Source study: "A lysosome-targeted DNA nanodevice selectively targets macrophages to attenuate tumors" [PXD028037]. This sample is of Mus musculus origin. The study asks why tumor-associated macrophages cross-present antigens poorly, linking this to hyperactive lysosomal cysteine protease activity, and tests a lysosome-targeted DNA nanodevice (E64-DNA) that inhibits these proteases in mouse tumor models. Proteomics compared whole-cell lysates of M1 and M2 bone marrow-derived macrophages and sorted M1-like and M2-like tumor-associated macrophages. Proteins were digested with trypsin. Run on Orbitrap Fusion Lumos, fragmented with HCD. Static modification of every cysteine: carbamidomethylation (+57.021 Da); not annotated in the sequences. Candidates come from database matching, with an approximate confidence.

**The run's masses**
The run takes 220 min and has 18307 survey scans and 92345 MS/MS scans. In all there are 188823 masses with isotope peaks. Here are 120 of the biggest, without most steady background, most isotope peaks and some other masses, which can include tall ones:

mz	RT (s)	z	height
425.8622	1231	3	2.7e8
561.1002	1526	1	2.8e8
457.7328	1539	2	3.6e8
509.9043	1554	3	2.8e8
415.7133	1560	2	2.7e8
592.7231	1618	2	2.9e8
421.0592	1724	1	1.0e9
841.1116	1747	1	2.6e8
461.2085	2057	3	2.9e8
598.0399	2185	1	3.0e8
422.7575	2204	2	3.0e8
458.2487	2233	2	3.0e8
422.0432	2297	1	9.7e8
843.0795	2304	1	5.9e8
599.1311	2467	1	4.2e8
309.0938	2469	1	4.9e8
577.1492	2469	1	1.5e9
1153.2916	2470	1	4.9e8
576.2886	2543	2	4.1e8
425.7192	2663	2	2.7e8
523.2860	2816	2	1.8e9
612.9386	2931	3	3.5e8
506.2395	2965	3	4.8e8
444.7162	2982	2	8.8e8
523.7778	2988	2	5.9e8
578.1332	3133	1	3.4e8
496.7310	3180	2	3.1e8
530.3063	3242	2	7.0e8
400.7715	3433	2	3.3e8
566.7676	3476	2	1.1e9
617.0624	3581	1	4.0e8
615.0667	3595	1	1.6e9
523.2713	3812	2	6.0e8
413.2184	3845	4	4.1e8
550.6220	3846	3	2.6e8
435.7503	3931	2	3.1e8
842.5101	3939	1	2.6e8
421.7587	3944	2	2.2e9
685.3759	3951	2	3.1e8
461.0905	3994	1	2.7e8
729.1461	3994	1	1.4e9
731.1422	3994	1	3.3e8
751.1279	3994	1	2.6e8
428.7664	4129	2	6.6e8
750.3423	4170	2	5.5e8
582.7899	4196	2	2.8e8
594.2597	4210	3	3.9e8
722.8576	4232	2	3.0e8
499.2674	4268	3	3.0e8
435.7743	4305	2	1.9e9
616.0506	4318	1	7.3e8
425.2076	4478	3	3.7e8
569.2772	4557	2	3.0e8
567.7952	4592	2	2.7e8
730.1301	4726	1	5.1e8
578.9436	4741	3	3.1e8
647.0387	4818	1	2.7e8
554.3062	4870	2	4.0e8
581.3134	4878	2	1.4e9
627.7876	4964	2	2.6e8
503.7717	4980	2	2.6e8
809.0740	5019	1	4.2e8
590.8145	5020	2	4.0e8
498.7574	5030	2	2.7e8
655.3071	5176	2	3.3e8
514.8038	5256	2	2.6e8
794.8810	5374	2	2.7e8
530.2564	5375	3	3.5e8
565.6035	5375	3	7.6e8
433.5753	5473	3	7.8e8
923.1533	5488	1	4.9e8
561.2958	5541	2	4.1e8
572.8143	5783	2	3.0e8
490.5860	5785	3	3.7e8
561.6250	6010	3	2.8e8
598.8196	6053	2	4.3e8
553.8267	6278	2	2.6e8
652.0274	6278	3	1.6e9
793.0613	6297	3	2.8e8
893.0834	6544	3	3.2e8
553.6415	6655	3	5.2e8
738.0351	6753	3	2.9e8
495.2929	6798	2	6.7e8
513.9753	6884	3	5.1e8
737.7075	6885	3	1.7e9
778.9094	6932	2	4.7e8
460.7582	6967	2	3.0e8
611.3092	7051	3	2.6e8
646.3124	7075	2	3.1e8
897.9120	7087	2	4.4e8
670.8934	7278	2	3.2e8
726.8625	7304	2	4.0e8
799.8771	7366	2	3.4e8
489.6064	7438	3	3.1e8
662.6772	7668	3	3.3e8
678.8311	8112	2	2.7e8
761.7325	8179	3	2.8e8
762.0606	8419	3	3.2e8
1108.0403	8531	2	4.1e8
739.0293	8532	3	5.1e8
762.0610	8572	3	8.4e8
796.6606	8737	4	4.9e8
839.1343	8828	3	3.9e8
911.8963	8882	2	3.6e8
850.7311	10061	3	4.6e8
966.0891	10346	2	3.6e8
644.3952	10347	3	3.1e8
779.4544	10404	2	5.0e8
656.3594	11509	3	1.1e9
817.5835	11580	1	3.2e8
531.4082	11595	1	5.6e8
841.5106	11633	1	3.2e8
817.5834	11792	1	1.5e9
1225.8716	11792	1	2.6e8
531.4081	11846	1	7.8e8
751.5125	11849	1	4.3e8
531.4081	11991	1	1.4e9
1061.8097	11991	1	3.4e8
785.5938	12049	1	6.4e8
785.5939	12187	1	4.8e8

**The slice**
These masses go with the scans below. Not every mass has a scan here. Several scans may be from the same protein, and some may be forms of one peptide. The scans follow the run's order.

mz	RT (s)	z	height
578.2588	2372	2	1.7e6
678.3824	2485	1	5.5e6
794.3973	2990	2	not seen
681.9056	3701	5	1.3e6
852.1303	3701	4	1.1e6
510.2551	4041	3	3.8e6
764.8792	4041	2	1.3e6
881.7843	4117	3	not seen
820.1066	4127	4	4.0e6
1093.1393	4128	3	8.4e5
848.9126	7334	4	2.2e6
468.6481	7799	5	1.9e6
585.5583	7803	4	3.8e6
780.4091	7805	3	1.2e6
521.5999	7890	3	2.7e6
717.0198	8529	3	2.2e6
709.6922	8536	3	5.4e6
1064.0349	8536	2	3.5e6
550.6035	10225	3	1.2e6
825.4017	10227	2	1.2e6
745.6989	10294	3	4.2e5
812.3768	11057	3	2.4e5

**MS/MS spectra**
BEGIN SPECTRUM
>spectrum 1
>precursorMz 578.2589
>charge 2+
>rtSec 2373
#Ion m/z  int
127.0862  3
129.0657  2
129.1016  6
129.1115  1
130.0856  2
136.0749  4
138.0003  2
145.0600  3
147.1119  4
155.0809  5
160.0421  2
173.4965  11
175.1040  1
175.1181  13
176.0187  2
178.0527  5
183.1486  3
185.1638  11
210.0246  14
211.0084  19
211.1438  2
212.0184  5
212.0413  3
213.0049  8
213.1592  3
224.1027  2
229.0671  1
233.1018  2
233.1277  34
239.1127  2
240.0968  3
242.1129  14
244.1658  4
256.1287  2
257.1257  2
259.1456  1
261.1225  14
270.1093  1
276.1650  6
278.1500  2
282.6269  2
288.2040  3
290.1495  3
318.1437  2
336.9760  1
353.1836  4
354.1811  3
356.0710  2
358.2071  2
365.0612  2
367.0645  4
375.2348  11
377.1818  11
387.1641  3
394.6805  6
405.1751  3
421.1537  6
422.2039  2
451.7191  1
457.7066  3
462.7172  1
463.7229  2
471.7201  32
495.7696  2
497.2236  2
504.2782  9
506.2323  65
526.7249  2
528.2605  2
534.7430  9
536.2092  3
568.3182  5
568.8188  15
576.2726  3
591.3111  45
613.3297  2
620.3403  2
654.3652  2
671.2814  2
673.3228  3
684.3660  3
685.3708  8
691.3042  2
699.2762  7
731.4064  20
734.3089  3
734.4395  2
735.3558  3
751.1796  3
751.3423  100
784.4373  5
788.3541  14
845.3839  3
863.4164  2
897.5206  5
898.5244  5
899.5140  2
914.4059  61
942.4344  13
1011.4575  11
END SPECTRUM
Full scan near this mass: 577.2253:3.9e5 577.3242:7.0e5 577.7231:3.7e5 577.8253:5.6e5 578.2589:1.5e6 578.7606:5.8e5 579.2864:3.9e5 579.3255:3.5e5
Peak labels:
175.1181,y1
288.2040,y2
375.2348,y3
504.2782,y4
591.3111,y5
751.3423,y6
914.4059,y7
457.7066,y7²⁺
1011.4575,y8
506.2323,y8²⁺
534.7430,y9²⁺
145.0600,b2
242.1129,b3
405.1751,b4
358.2071,y3-NH3
734.3089,y6-NH3
497.2236,y8-H2O²⁺
224.1027,b3-H2O
387.1641,b4-H2O
377.1818,a4
127.0862,int. GP-CO
155.0809,int. GP
233.1277,int. PY-CO
261.1225,int. PY
318.1437,int. GPY
421.1537,int. PYC
136.0749,imm Y
Match: SGPYCSESIR
Confidence: very strong, 99%
Lower-ranked matches: none

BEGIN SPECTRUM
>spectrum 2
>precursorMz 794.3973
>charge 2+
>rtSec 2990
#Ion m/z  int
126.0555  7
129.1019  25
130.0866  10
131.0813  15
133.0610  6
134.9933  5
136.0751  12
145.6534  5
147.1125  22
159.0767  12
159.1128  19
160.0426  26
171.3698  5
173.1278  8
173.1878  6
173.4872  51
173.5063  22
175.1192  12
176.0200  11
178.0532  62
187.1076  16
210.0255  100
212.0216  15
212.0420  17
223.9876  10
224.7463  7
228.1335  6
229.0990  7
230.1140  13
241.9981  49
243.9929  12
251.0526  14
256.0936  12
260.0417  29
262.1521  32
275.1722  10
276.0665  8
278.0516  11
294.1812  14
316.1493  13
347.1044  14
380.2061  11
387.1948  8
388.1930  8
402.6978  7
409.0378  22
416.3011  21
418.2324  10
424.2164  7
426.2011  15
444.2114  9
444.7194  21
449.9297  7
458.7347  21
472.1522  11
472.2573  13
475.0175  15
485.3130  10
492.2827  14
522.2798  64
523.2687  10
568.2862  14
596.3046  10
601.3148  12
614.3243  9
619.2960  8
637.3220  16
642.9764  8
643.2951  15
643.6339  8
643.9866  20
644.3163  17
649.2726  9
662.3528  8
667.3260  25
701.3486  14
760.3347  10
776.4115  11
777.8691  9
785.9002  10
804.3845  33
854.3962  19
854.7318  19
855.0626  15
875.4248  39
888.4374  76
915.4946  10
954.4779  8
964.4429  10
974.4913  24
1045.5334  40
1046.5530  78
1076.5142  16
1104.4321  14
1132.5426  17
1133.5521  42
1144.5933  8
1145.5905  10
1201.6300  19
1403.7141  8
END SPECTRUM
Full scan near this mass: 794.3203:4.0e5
Peak labels:
175.1192,y1
667.3260,y6
804.3845,y7
875.4248,y8
974.4913,y9
1045.5334,y10
523.2687,y10²⁺
1144.5933,y11
1201.6300,y12
601.3148,y12²⁺
701.3486,y14²⁺
187.1076,b2
316.1493,b3
387.1948,b4
444.2114,b5
614.3243,b7
426.2011,b5-H2O
596.3046,b7-H2O
159.1128,a2
785.9002,prec-NH3²⁺
136.0751,imm Y
1145.5905,y11 iso1
Match: SVEAGVAVAHGTYGNR
Confidence: very strong, 99%
Lower-ranked matches: none

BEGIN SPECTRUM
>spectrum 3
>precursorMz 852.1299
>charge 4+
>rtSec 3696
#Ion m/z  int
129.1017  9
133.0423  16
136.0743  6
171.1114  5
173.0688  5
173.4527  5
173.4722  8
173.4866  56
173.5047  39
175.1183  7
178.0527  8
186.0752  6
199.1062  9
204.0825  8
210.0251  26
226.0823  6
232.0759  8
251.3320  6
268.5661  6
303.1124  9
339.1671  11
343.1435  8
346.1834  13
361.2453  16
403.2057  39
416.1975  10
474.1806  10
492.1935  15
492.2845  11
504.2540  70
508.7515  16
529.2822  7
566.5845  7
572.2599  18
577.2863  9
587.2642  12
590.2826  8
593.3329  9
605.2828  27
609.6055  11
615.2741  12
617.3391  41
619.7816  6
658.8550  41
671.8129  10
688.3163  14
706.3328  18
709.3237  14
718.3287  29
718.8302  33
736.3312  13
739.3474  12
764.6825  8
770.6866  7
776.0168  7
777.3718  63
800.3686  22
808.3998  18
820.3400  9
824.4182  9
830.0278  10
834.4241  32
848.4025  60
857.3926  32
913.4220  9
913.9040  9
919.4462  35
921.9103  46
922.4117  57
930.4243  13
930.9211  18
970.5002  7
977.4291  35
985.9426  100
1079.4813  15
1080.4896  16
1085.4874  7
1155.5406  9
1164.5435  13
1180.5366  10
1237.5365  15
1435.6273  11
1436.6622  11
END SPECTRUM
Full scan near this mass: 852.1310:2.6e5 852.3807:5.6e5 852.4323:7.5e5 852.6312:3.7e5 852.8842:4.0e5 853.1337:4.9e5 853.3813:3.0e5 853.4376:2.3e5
Peak labels:
175.1183,y1
346.1834,y3
403.2057,y4
504.2540,y5
617.3391,y6
777.3718,y7
848.4025,y8
919.4462,y9
1079.4813,y10
1180.5366,y11
1237.5365,y12
1435.6273,y14
718.3287,y14²⁺
808.3998,b8
508.7515,b10²⁺
590.2826,b11²⁺
671.8129,b12²⁺
736.3312,b13²⁺
800.3686,b14²⁺
857.3926,b15²⁺
921.9103,b16²⁺
985.9426,b17²⁺
416.1975,y8-NH3²⁺
709.3237,y14-H2O²⁺
977.4291,b17-NH3²⁺
204.0825,int. CA-CO
232.0759,int. CA
303.1124,int. CAA
133.0423,imm C(cam)
136.0743,imm Y
718.8302,y14²⁺ iso1
922.4117,b16²⁺ iso1
1080.4896,y10 iso1
Match: KAADAHVDAHYYEQNEQPTGTCAACITGGNR
Confidence: very strong, 99%
Lower-ranked matches: none

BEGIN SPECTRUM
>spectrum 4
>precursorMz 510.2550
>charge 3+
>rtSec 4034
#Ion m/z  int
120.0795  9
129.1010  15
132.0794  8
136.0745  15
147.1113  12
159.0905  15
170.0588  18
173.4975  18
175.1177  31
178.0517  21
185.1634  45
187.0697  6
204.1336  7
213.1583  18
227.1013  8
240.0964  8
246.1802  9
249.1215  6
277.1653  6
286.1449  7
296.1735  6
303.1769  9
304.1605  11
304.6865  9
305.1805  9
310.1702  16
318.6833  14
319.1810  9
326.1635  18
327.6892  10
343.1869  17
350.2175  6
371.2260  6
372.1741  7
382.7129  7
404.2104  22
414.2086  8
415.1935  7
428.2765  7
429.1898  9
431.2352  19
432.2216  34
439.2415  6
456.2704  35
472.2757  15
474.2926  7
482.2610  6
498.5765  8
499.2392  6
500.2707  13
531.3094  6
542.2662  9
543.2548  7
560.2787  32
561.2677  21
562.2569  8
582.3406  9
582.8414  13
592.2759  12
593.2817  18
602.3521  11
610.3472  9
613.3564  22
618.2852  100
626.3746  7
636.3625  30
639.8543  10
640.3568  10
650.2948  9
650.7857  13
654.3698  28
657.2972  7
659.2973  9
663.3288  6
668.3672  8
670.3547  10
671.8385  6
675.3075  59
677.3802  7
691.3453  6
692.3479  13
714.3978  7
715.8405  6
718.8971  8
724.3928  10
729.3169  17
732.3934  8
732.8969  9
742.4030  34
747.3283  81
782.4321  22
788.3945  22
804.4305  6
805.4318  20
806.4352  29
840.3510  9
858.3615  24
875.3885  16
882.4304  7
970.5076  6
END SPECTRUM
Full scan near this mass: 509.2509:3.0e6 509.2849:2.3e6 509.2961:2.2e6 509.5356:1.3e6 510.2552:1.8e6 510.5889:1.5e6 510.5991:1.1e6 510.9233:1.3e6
Peak labels:
175.1177,y1
304.1605,y2
432.2216,y3
561.2677,y4
618.2852,y5
747.3283,y6
875.3885,y7
671.8385,y11²⁺
343.1869,b2
456.2704,b3
277.1653,b4²⁺
654.3698,b5
327.6892,b5²⁺
782.4321,b6
414.2086,y3-H2O
415.1935,y3-NH3
543.2548,y4-H2O
729.3169,y6-H2O
858.3615,y7-NH3
429.1898,y7-H2O²⁺
663.3288,y11-NH3²⁺
326.1635,b2-NH3
439.2415,b3-NH3
636.3625,b5-H2O
318.6833,b5-H2O²⁺
319.1810,b5-NH3²⁺
382.7129,b6-H2O²⁺
428.2765,a3
626.3746,a5
187.0697,int. EG
159.0905,imm W
Match: WRLPTQEGEQER
Confidence: very strong, 99%
Lower-ranked matches: none

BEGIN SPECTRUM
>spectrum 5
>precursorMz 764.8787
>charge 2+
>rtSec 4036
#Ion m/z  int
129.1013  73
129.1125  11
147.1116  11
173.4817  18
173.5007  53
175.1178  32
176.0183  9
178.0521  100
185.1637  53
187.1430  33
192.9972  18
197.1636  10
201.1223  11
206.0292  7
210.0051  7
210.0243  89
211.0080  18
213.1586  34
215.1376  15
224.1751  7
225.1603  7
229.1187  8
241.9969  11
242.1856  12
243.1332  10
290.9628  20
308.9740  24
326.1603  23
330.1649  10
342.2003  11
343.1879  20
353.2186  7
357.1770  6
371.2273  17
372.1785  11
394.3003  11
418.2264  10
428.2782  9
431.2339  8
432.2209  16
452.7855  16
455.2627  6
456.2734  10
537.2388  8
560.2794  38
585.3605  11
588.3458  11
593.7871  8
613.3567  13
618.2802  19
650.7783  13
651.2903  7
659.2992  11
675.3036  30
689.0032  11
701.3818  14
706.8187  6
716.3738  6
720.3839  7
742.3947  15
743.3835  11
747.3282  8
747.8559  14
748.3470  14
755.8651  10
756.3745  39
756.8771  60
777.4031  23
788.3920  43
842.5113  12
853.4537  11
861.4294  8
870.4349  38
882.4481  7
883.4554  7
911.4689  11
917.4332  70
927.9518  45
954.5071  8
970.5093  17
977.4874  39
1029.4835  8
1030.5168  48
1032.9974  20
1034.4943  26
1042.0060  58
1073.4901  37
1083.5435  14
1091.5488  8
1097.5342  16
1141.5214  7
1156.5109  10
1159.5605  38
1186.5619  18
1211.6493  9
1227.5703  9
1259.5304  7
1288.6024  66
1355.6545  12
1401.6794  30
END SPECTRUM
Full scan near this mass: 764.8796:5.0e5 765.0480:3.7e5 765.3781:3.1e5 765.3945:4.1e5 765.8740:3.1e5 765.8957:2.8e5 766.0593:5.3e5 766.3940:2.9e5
Same neutral mass as scan 4, at another charge and at about the same time. Shared peaks include that scan's b2, b3, y1, y3, y5 and y6.
Peak labels:
175.1178,y1
432.2209,y3
618.2802,y5
747.3282,y6
1073.4901,y9
537.2388,y9²⁺
1186.5619,y10
593.7871,y10²⁺
343.1879,b2
456.2734,b3
911.4689,b7
1097.5342,b9
326.1603,b2-NH3
428.2782,a3
755.8651,prec-H2O²⁺
756.3745,prec-NH3²⁺
129.1125,imm R
756.8771,prec-NH3²⁺ iso1
Match: WRLPTQEGEQER
Confidence: strong, 90%
Lower-ranked matches: none

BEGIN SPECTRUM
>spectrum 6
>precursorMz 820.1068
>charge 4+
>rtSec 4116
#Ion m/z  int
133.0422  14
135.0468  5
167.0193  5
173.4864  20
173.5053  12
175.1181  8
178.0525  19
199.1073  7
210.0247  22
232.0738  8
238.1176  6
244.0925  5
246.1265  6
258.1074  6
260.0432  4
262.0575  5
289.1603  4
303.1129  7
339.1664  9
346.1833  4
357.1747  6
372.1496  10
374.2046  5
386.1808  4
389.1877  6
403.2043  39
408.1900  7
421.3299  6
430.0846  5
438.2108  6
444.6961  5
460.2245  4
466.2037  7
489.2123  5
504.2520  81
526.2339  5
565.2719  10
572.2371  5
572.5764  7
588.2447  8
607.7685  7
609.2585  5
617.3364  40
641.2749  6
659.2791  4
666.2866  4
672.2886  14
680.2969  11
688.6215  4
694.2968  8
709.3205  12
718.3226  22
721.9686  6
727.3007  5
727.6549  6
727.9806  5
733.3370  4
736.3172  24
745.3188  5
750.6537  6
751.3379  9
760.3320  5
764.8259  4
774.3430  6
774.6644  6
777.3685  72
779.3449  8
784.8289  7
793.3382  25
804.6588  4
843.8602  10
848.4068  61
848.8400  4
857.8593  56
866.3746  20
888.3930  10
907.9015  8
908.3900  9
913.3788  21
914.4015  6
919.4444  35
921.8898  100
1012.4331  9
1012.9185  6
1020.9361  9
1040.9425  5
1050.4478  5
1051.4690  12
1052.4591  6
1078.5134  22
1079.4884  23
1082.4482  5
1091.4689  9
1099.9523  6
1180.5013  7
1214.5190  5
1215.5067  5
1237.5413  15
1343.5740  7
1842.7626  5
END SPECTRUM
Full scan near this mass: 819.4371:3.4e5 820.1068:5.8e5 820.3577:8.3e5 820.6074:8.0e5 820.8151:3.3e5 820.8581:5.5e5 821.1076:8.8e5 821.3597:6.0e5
Compared with scan 3, this peptide measures about 128.09 Da lighter. Shared peaks include that scan's y5, y6, y7, y8, y9, y10, y12 and y14²⁺. Shifted by that mass, divided by the ion's charge: scan 3's b8 to 680.2969 (b7 here), b10²⁺ to 444.6961 (b9²⁺ here), b11²⁺ to 526.2339 (b10²⁺ here), b12²⁺ to 607.7685 (b11²⁺ here), b13²⁺ to 672.2886 (b12²⁺ here).
Peak labels:
175.1181,y1
289.1603,y2
346.1833,y3
403.2043,y4
504.2520,y5
617.3364,y6
777.3685,y7
389.1877,y7²⁺
848.4068,y8
919.4444,y9
460.2245,y9²⁺
1079.4884,y10
1180.5013,y11
1237.5413,y12
718.3226,y14²⁺
258.1074,b3
466.2037,b5
565.2719,b6
680.2969,b7
751.3379,b8
888.3930,b9
444.6961,b9²⁺
1051.4690,b10
526.2339,b10²⁺
1214.5190,b11
607.7685,b11²⁺
1343.5740,b12
672.2886,b12²⁺
736.3172,b13²⁺
793.3382,b14²⁺
857.8593,b15²⁺
572.2371,b15³⁺
1842.7626,b16
921.8898,b16²⁺
1020.9361,b18²⁺
1215.5067,b22²⁺
386.1808,y4-NH3
760.3320,y7-NH3
709.3205,y14-H2O²⁺
733.3370,b8-H2O
727.3007,b13-H2O²⁺
784.8289,b14-NH3²⁺
848.8400,b15-H2O²⁺
913.3788,b16-NH3²⁺
1012.4331,b18-NH3²⁺
1040.9425,b19-NH3²⁺
1091.4689,b20-NH3²⁺
438.2108,a5
199.1073,int. PT
232.0738,int. CA
244.0925,int. NE
303.1129,int. CAA
357.1747,int. PTGT
372.1496,int. EQN
588.2447,int. PTGTCA
133.0422,imm C(cam)
572.5764,b15³⁺ iso1
Match: AADAHVDAHYYEQNEQPTGTCAACITGGNR
Confidence: very strong, 99%
Lower-ranked matches: none

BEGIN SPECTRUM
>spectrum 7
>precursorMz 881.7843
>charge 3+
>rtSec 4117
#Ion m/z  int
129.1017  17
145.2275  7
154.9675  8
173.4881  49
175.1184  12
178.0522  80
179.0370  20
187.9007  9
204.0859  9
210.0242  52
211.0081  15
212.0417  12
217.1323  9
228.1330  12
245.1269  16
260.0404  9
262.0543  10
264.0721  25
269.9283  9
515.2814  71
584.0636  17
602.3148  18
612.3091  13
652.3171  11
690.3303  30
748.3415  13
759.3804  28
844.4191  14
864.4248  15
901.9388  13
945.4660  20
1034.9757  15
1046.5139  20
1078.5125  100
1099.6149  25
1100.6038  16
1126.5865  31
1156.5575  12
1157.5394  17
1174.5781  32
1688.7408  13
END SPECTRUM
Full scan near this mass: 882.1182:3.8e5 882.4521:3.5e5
Peak labels:
515.2814,y5
602.3148,y6
844.4191,y8
945.4660,y9
1046.5139,y10
1174.5781,y11
759.3804,y14²⁺
1126.5865,b11
129.1017,y1-H2O
1156.5575,y11-H2O
1157.5394,y11-NH3
Match: LKNPSSQVSGQPFVQTTNQSPPSSK
Confidence: strong, 90%
Lower-ranked matches: none

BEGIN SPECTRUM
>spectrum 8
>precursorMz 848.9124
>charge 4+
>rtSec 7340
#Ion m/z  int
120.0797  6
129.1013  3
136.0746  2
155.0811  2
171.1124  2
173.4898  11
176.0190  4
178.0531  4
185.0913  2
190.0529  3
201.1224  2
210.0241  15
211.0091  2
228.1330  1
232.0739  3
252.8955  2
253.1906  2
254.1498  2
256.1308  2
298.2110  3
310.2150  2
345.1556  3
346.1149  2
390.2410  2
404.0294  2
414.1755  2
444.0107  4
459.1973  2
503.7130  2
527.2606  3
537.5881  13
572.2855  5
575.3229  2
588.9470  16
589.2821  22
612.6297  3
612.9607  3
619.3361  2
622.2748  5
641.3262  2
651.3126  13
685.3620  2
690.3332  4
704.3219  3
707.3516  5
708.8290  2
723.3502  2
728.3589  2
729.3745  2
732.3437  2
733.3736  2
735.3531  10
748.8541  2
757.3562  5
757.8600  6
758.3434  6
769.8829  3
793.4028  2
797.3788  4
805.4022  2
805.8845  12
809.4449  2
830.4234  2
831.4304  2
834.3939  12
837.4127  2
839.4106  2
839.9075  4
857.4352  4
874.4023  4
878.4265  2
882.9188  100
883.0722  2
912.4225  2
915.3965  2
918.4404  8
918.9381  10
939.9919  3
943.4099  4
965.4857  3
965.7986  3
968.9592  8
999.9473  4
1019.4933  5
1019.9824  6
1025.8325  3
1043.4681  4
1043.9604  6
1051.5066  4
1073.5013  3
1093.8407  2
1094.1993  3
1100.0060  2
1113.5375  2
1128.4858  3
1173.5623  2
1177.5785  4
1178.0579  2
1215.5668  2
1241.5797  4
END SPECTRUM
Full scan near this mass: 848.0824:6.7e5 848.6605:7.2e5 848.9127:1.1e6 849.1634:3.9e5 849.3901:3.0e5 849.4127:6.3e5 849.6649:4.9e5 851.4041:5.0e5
Peak labels:
857.4352,y7
1173.5623,y9
651.3126,y10²⁺
708.8290,y11²⁺
757.3562,y12²⁺
805.8845,y13²⁺
537.5881,y13³⁺
834.3939,y14²⁺
882.9188,y15²⁺
588.9470,y15³⁺
918.4404,y16²⁺
612.6297,y16³⁺
968.9592,y17²⁺
1019.4933,y18²⁺
171.1124,b2
619.3361,b6
1241.5797,b11
728.3589,b13²⁺
839.4106,y7-H2O
748.8541,y12-NH3²⁺
797.3788,y13-NH3²⁺
874.4023,y15-NH3²⁺
769.8829,b14-H2O²⁺
805.4022,b15-H2O²⁺
155.0811,int. GP
201.1224,int. VT
228.1330,int. QV
120.0797,imm F
136.0746,imm Y
589.2821,y15³⁺ iso1
612.9607,y16³⁺ iso1
757.8600,y12²⁺ iso1
918.9381,y16²⁺ iso1
Match: IGFGPFSEKYDITTAPGPPDQCRPPQVTCR with an M+1 precursor
Confidence: strong, 90%
Lower-ranked matches: none

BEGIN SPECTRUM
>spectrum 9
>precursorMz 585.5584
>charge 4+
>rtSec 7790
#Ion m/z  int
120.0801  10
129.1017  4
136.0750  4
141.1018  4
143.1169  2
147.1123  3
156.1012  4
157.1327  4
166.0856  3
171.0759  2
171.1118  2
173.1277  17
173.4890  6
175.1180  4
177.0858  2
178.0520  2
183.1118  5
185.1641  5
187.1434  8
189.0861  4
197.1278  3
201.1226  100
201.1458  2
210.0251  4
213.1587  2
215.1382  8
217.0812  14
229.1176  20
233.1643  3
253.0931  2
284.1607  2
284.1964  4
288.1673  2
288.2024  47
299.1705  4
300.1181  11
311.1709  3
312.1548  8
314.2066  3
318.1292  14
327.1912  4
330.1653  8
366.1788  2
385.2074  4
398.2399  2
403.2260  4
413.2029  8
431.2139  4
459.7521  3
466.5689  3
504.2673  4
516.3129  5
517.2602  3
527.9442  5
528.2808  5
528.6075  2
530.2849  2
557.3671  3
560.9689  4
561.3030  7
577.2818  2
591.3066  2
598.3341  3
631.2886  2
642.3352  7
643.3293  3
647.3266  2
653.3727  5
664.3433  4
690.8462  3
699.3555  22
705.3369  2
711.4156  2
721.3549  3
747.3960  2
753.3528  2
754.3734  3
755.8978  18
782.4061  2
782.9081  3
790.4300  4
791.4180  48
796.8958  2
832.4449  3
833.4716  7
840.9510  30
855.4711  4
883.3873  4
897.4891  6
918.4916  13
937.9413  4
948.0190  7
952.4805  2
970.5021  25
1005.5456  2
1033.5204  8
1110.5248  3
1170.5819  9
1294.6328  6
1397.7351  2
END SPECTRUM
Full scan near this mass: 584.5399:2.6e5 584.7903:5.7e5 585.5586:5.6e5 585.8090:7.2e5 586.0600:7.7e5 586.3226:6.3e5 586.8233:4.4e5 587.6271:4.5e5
Peak labels:
175.1180,y1
288.2024,y2
403.2260,y3
516.3129,y4
653.3727,y5
327.1912,y5²⁺
790.4300,y6
918.4916,y8
459.7521,y8²⁺
1033.5204,y9
517.2602,y9²⁺
1170.5819,y10
642.3352,y11²⁺
699.3555,y12²⁺
466.5689,y12³⁺
755.8978,y13²⁺
504.2673,y13³⁺
791.4180,y14²⁺
527.9442,y14³⁺
840.9510,y15²⁺
560.9689,y15³⁺
897.4891,y16²⁺
948.0190,y17²⁺
1005.5456,y18²⁺
229.1176,b2
330.1653,b3
577.2818,y10-NH3²⁺
690.8462,y12-NH3²⁺
747.3960,y13-NH3²⁺
782.4061,y14-H2O²⁺
782.9081,y14-NH3²⁺
832.4449,y15-NH3²⁺
312.1548,b3-H2O
201.1226,a2
143.1169,int. VA-CO
171.1118,int. VA
185.1641,int. LV-CO
187.1434,int. IT-CO
189.0861,int. TD-CO
197.1278,int. IT-H2O
213.1587,int. LV
215.1382,int. IT
217.0812,int. TD
253.0931,int. HD
284.1964,int. LVA
299.1705,int. AIN
300.1181,int. TDT-H2O
314.2066,int. TLV
318.1292,int. TDT
366.1788,int. IHD
398.2399,int. VAIN
431.2139,int. ITDT
528.2808,y14³⁺ iso1
561.3030,y15³⁺ iso1
Match: DITDTLVAINIHDGAHHLDLR
Confidence: very strong, 99%
Lower-ranked matches: none

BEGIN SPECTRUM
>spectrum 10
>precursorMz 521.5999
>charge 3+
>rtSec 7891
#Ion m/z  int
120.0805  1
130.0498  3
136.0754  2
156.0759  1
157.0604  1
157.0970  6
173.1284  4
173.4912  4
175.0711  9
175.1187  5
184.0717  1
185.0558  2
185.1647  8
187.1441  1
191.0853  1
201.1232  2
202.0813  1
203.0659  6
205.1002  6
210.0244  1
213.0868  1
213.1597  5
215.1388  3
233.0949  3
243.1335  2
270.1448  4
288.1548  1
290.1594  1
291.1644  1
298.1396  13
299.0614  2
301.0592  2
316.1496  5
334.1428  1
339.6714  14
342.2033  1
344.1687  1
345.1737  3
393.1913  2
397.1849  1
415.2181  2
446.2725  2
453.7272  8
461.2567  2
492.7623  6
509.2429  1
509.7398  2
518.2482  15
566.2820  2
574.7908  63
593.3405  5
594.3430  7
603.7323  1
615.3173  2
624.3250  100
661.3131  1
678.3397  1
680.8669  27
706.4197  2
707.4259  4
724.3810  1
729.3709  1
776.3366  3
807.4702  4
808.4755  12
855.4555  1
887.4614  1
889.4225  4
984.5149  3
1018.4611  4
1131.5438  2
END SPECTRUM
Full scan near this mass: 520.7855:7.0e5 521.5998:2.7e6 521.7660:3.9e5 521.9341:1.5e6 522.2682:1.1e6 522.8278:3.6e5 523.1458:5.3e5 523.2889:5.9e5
Peak labels:
175.1187,y1
393.1913,y3
678.3397,y5
339.6714,y5²⁺
397.1849,y6²⁺
453.7272,y7²⁺
518.2482,y8²⁺
574.7908,y9²⁺
624.3250,y10²⁺
680.8669,y11²⁺
724.3810,y12²⁺
203.0659,b2
316.1496,b3
415.2181,b4
661.3131,y5-NH3
776.3366,y6-NH3
889.4225,y7-NH3
1018.4611,y8-NH3
509.2429,y8-H2O²⁺
509.7398,y8-NH3²⁺
1131.5438,y9-NH3
566.2820,y9-NH3²⁺
615.3173,y10-H2O²⁺
185.0558,b2-H2O
298.1396,b3-H2O
175.0711,a2
288.1548,a3
173.1284,int. SI-CO
185.1647,int. IV-CO
201.1232,int. SI
213.1597,int. IV
215.1388,int. LE-CO
243.1335,int. LE
342.2033,int. VLE
Match: DSIVLELDREMSR
Confidence: very strong, 99%
Lower-ranked matches: none
Probably mixed in: TMTLFSALR/2 at m/z 520.28, with b2 233.0949, b3 334.1428, y4 446.2725, y5 593.3405, y6 706.4197, y7 807.4702

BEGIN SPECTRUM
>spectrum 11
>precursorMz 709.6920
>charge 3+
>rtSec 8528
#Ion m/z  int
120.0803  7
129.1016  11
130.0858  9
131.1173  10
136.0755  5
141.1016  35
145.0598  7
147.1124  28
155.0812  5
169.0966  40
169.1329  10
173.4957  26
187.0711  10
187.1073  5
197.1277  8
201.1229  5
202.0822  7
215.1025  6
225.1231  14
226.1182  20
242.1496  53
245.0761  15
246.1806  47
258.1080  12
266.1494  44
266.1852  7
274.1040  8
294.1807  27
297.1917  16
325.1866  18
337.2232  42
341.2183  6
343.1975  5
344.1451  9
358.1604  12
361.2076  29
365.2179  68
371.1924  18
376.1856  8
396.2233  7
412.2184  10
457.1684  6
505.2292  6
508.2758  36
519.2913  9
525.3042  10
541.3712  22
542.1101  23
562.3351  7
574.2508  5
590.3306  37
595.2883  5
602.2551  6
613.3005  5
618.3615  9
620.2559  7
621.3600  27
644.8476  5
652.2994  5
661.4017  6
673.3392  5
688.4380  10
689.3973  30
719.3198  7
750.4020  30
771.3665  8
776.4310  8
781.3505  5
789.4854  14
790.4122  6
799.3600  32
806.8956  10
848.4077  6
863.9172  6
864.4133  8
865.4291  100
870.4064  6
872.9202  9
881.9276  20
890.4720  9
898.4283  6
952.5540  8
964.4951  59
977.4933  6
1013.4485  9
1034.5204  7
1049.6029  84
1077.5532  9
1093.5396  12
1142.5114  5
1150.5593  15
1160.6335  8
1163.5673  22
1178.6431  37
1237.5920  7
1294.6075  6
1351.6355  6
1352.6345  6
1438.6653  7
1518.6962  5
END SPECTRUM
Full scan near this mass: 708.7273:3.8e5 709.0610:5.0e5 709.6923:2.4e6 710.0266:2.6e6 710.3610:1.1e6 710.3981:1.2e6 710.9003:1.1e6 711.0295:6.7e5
Peak labels:
147.1124,y1
246.1806,y2
361.2076,y3
508.2758,y4
621.3600,y5
750.4020,y6
865.4291,y7
964.4951,y8
1093.5396,y9
1150.5593,y10
1237.5920,y11
1294.6075,y12
1351.6355,y13
1438.6653,y14
881.9276,y18²⁺
169.0966,b2
266.1494,b3
365.2179,b4
519.2913,b6
590.3306,b7
689.3973,b8
776.4310,b9
890.4720,b11
1034.5204,b13
1163.5673,b14
129.1016,y1-H2O
130.0858,y1-NH3
343.1975,y3-H2O
848.4077,y7-NH3
872.9202,y18-H2O²⁺
141.1016,a2
337.2232,a4
562.3351,a7
661.4017,a8
145.0598,int. SG
155.0812,int. PG
169.1329,int. PV-CO
187.0711,int. GE
187.1073,int. VS
197.1277,int. PV
202.0822,int. SGG
215.1025,int. VD
226.1182,int. PGA
245.0761,int. DE
274.1040,int. SGE
294.1807,int. PPV
325.1866,int. VPGA
344.1451,int. EVD
358.1604,int. DEL
376.1856,int. LFD
412.2184,int. PGAVS
505.2292,int. DELF
120.0803,imm F
1352.6345,y13 iso1
Match: APPVPGAVSGGSGEVDELFDVK
Confidence: very strong, 99%
Lower-ranked matches: none
Probably mixed in: IQEPYTFPAILK/2 at m/z 710.40, with b2 242.1496, b3 371.1924, y5 541.3712, y6 688.4380, y7 789.4854, y8 952.5540, y9 1049.6029, y10 1178.6431

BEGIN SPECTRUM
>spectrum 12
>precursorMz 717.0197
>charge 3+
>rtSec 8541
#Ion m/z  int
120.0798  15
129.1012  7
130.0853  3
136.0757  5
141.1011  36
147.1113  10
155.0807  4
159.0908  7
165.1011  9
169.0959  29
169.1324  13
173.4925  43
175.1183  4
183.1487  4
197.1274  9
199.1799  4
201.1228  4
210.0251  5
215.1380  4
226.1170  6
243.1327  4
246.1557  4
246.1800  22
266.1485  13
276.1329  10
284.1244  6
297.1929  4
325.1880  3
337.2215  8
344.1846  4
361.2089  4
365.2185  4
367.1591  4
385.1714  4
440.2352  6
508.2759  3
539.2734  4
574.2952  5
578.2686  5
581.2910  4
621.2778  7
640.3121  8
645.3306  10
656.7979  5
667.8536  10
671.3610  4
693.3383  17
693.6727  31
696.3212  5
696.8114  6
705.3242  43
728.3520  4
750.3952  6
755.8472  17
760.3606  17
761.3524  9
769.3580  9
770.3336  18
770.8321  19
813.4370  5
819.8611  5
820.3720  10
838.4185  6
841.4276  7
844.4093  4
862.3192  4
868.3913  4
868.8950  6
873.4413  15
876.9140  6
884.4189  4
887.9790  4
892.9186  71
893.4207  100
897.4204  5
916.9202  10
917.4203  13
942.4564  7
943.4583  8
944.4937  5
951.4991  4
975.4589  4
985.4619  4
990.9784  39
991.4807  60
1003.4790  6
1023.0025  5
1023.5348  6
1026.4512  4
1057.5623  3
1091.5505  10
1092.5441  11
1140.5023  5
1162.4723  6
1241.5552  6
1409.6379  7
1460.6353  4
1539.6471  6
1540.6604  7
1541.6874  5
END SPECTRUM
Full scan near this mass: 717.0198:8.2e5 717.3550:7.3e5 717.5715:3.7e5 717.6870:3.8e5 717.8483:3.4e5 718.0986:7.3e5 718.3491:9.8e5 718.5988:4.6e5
Peak labels:
147.1113,y1
246.1800,y2
361.2089,y3
508.2759,y4
750.3952,y6
1460.6353,y14
844.4093,y17²⁺
892.9186,y18²⁺
942.4564,y19²⁺
990.9784,y20²⁺
693.3383,y21³⁺
169.0959,b2
266.1485,b3
365.2185,b4
129.1012,y1-H2O
130.0853,y1-NH3
344.1846,y3-NH3
578.2686,y10-NH3²⁺
1241.5552,y11-H2O
621.2778,y11-H2O²⁺
1541.6874,y15-H2O
884.4189,y18-NH3²⁺
141.1011,a2
337.2215,a4
226.1170,int. PGA
325.1880,int. VPGA
120.0798,imm F
693.6727,y21³⁺ iso1
893.4207,y18²⁺ iso1
991.4807,y20²⁺ iso1
Match: APPVPGAVSGGSGEVDELFDVK + a sodium ion in place of a proton (+21.982 Da) (site open)
Confidence: weak, 40%
Lower-ranked matches: none

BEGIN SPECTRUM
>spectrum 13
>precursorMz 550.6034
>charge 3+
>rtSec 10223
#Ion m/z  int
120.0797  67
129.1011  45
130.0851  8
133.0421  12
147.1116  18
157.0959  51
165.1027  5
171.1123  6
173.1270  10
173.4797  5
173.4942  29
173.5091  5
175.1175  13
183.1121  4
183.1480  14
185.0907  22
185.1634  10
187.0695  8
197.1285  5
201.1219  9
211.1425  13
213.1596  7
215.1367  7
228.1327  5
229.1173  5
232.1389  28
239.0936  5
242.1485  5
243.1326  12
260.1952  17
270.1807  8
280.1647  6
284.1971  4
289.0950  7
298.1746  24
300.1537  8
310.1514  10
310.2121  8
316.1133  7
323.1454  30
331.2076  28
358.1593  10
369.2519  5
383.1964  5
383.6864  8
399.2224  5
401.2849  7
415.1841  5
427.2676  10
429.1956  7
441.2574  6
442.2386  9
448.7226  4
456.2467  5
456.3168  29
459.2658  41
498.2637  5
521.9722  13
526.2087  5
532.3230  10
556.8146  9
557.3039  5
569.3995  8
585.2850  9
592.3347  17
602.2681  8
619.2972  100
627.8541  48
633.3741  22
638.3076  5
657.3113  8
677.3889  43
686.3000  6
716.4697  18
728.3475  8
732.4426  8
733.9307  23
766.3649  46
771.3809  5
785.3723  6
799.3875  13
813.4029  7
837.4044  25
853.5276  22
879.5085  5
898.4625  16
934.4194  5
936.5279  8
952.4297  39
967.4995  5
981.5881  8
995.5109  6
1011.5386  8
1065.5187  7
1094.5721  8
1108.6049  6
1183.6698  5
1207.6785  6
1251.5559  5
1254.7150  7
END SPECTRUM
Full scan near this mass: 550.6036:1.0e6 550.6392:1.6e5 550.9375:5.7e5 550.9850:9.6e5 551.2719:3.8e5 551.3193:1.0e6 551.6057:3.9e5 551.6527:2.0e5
Peak labels:
175.1175,y1
232.1389,y2
331.2076,y3
459.2658,y4
619.2972,y5
310.1514,y5²⁺
766.3649,y6
383.6864,y6²⁺
837.4044,y7
952.4297,y8
1065.5187,y9
157.0959,b2
270.1807,b3
399.2224,b4
585.2850,b6
813.4029,b8
441.2574,y4-H2O
442.2386,y4-NH3
602.2681,y5-NH3
934.4194,y8-H2O
129.1011,a2
185.1634,int. VL-CO
187.0695,int. DA
201.1219,int. LD-CO
213.1596,int. VL
215.1367,int. LE-CO
228.1327,int. QV
229.1173,int. LD
243.1326,int. LE
289.0950,int. CQ
300.1537,int. DAL
316.1133,int. EDA
358.1593,int. LED
415.1841,int. DALD
429.1956,int. LEDA
120.0797,imm F
133.0421,imm C(cam)
Match: GVLEDALDAFCQVGR
Confidence: very strong, 99%
Lower-ranked matches: none
Probably mixed in: SPLVAAMQHFLPVLK/3 at m/z 550.99, with y1 147.1116, b2 185.0907, y2 260.1952, b3 298.1746, y4 456.3168, y5 569.3995, y6 716.4697, y7 853.5276, y8 981.5881

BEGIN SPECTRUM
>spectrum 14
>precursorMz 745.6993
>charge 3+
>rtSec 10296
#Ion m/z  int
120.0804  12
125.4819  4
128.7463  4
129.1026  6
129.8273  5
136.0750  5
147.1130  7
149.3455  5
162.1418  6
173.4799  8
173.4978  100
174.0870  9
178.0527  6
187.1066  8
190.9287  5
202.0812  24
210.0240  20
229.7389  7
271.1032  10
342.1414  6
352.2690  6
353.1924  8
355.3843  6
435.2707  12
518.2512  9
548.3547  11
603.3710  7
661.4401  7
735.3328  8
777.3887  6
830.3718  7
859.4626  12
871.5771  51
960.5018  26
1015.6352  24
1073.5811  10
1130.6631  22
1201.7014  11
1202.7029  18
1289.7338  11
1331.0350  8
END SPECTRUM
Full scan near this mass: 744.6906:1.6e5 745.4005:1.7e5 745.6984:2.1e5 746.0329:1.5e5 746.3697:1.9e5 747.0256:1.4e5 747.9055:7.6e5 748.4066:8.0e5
Peak labels:
147.1130,y1
518.2512,y4
859.4626,y7
960.5018,y8
1073.5811,y9
129.1026,y1-H2O
Match: AAQSLDEMSQTITDLLNEQK
Confidence: strong, 90%
Lower-ranked matches: none

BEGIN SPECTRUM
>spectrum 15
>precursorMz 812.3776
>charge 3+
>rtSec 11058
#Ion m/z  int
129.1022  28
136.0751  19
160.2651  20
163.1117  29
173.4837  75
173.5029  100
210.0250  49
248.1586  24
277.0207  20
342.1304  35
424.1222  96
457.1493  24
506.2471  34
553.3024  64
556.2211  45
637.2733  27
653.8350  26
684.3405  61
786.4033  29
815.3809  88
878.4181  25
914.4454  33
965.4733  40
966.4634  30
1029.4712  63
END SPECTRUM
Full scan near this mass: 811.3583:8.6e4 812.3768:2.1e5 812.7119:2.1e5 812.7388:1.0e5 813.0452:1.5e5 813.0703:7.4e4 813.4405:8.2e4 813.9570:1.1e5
Peak labels:
248.1586,y2
553.3024,y5
684.3405,y6
815.3809,y7
914.4454,y8
1029.4712,y9
966.4634,b9
129.1022,a2
342.1304,int. DPE
136.0751,imm Y
Match: GVVDYFGLDPEDVDVMMGTFTK
Confidence: strong, 90%
Lower-ranked matches: none

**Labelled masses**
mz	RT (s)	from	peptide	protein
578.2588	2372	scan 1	SGPYCSESIR	Prcp
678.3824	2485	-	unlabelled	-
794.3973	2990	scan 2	SVEAGVAVAHGTYGNR	Dtd2
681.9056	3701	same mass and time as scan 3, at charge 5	KAADAHVDAHYYEQNEQPTGTCAACITGGNR	Adk
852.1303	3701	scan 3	KAADAHVDAHYYEQNEQPTGTCAACITGGNR	Adk
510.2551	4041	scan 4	WRLPTQEGEQER	Slc35f6
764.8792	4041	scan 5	WRLPTQEGEQER	Slc35f6
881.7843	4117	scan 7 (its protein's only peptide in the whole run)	LKNPSSQVSGQPFVQTTNQSPPSSK	Mtpap (rests on one peptide)
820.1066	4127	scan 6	AADAHVDAHYYEQNEQPTGTCAACITGGNR	Adk
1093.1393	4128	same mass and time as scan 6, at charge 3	AADAHVDAHYYEQNEQPTGTCAACITGGNR	Adk
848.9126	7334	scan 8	IGFGPFSEKYDITTAPGPPDQCRPPQVTCR with an M+1 precursor	Fndc3a
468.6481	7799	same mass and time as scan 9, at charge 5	DITDTLVAINIHDGAHHLDLR	Prcp
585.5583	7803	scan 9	DITDTLVAINIHDGAHHLDLR	Prcp
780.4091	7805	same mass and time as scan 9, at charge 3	DITDTLVAINIHDGAHHLDLR	Prcp
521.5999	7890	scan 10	DSIVLELDREMSR	Cope
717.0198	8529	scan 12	APPVPGAVSGGSGEVDELFDVK, carrying a sodium ion in place of a proton (+21.982 Da) at an undetermined site (only a guess)	Cope, if the peptide is right
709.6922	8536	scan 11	APPVPGAVSGGSGEVDELFDVK	Cope
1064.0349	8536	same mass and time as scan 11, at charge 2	APPVPGAVSGGSGEVDELFDVK	Cope
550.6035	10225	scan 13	GVLEDALDAFCQVGR	Slc35f6
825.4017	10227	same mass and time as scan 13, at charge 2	GVLEDALDAFCQVGR	Slc35f6
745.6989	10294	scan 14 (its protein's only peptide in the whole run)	AAQSLDEMSQTITDLLNEQK	Rb1cc1 (rests on one peptide)
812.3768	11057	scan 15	GVVDYFGLDPEDVDVMMGTFTK	Sptlc2

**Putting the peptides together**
- Scans 1 and 9: 2 peptides of Lysosomal Pro-X carboxypeptidase (Prcp, Q7TMR0). These scans cover residues 227-236 and 438-458 of its 491 residues.
- Scans 3 and 6: 2 peptides of Adenosine kinase (Adk, P55264). These scans cover residues 118-148 of its 361 residues.
- Scans 4, 5 and 13: 2 peptides of Solute carrier family 35 member F6 (Slc35f6, Q8VE96). These scans cover residues 244-258 and 348-359 of its 372 residues.
- Scans 10 and 11: 2 peptides of Coatomer subunit epsilon (Cope, O89079). These scans cover residues 2-23 and 98-110 of its 308 residues. Scan 12 may belong here too.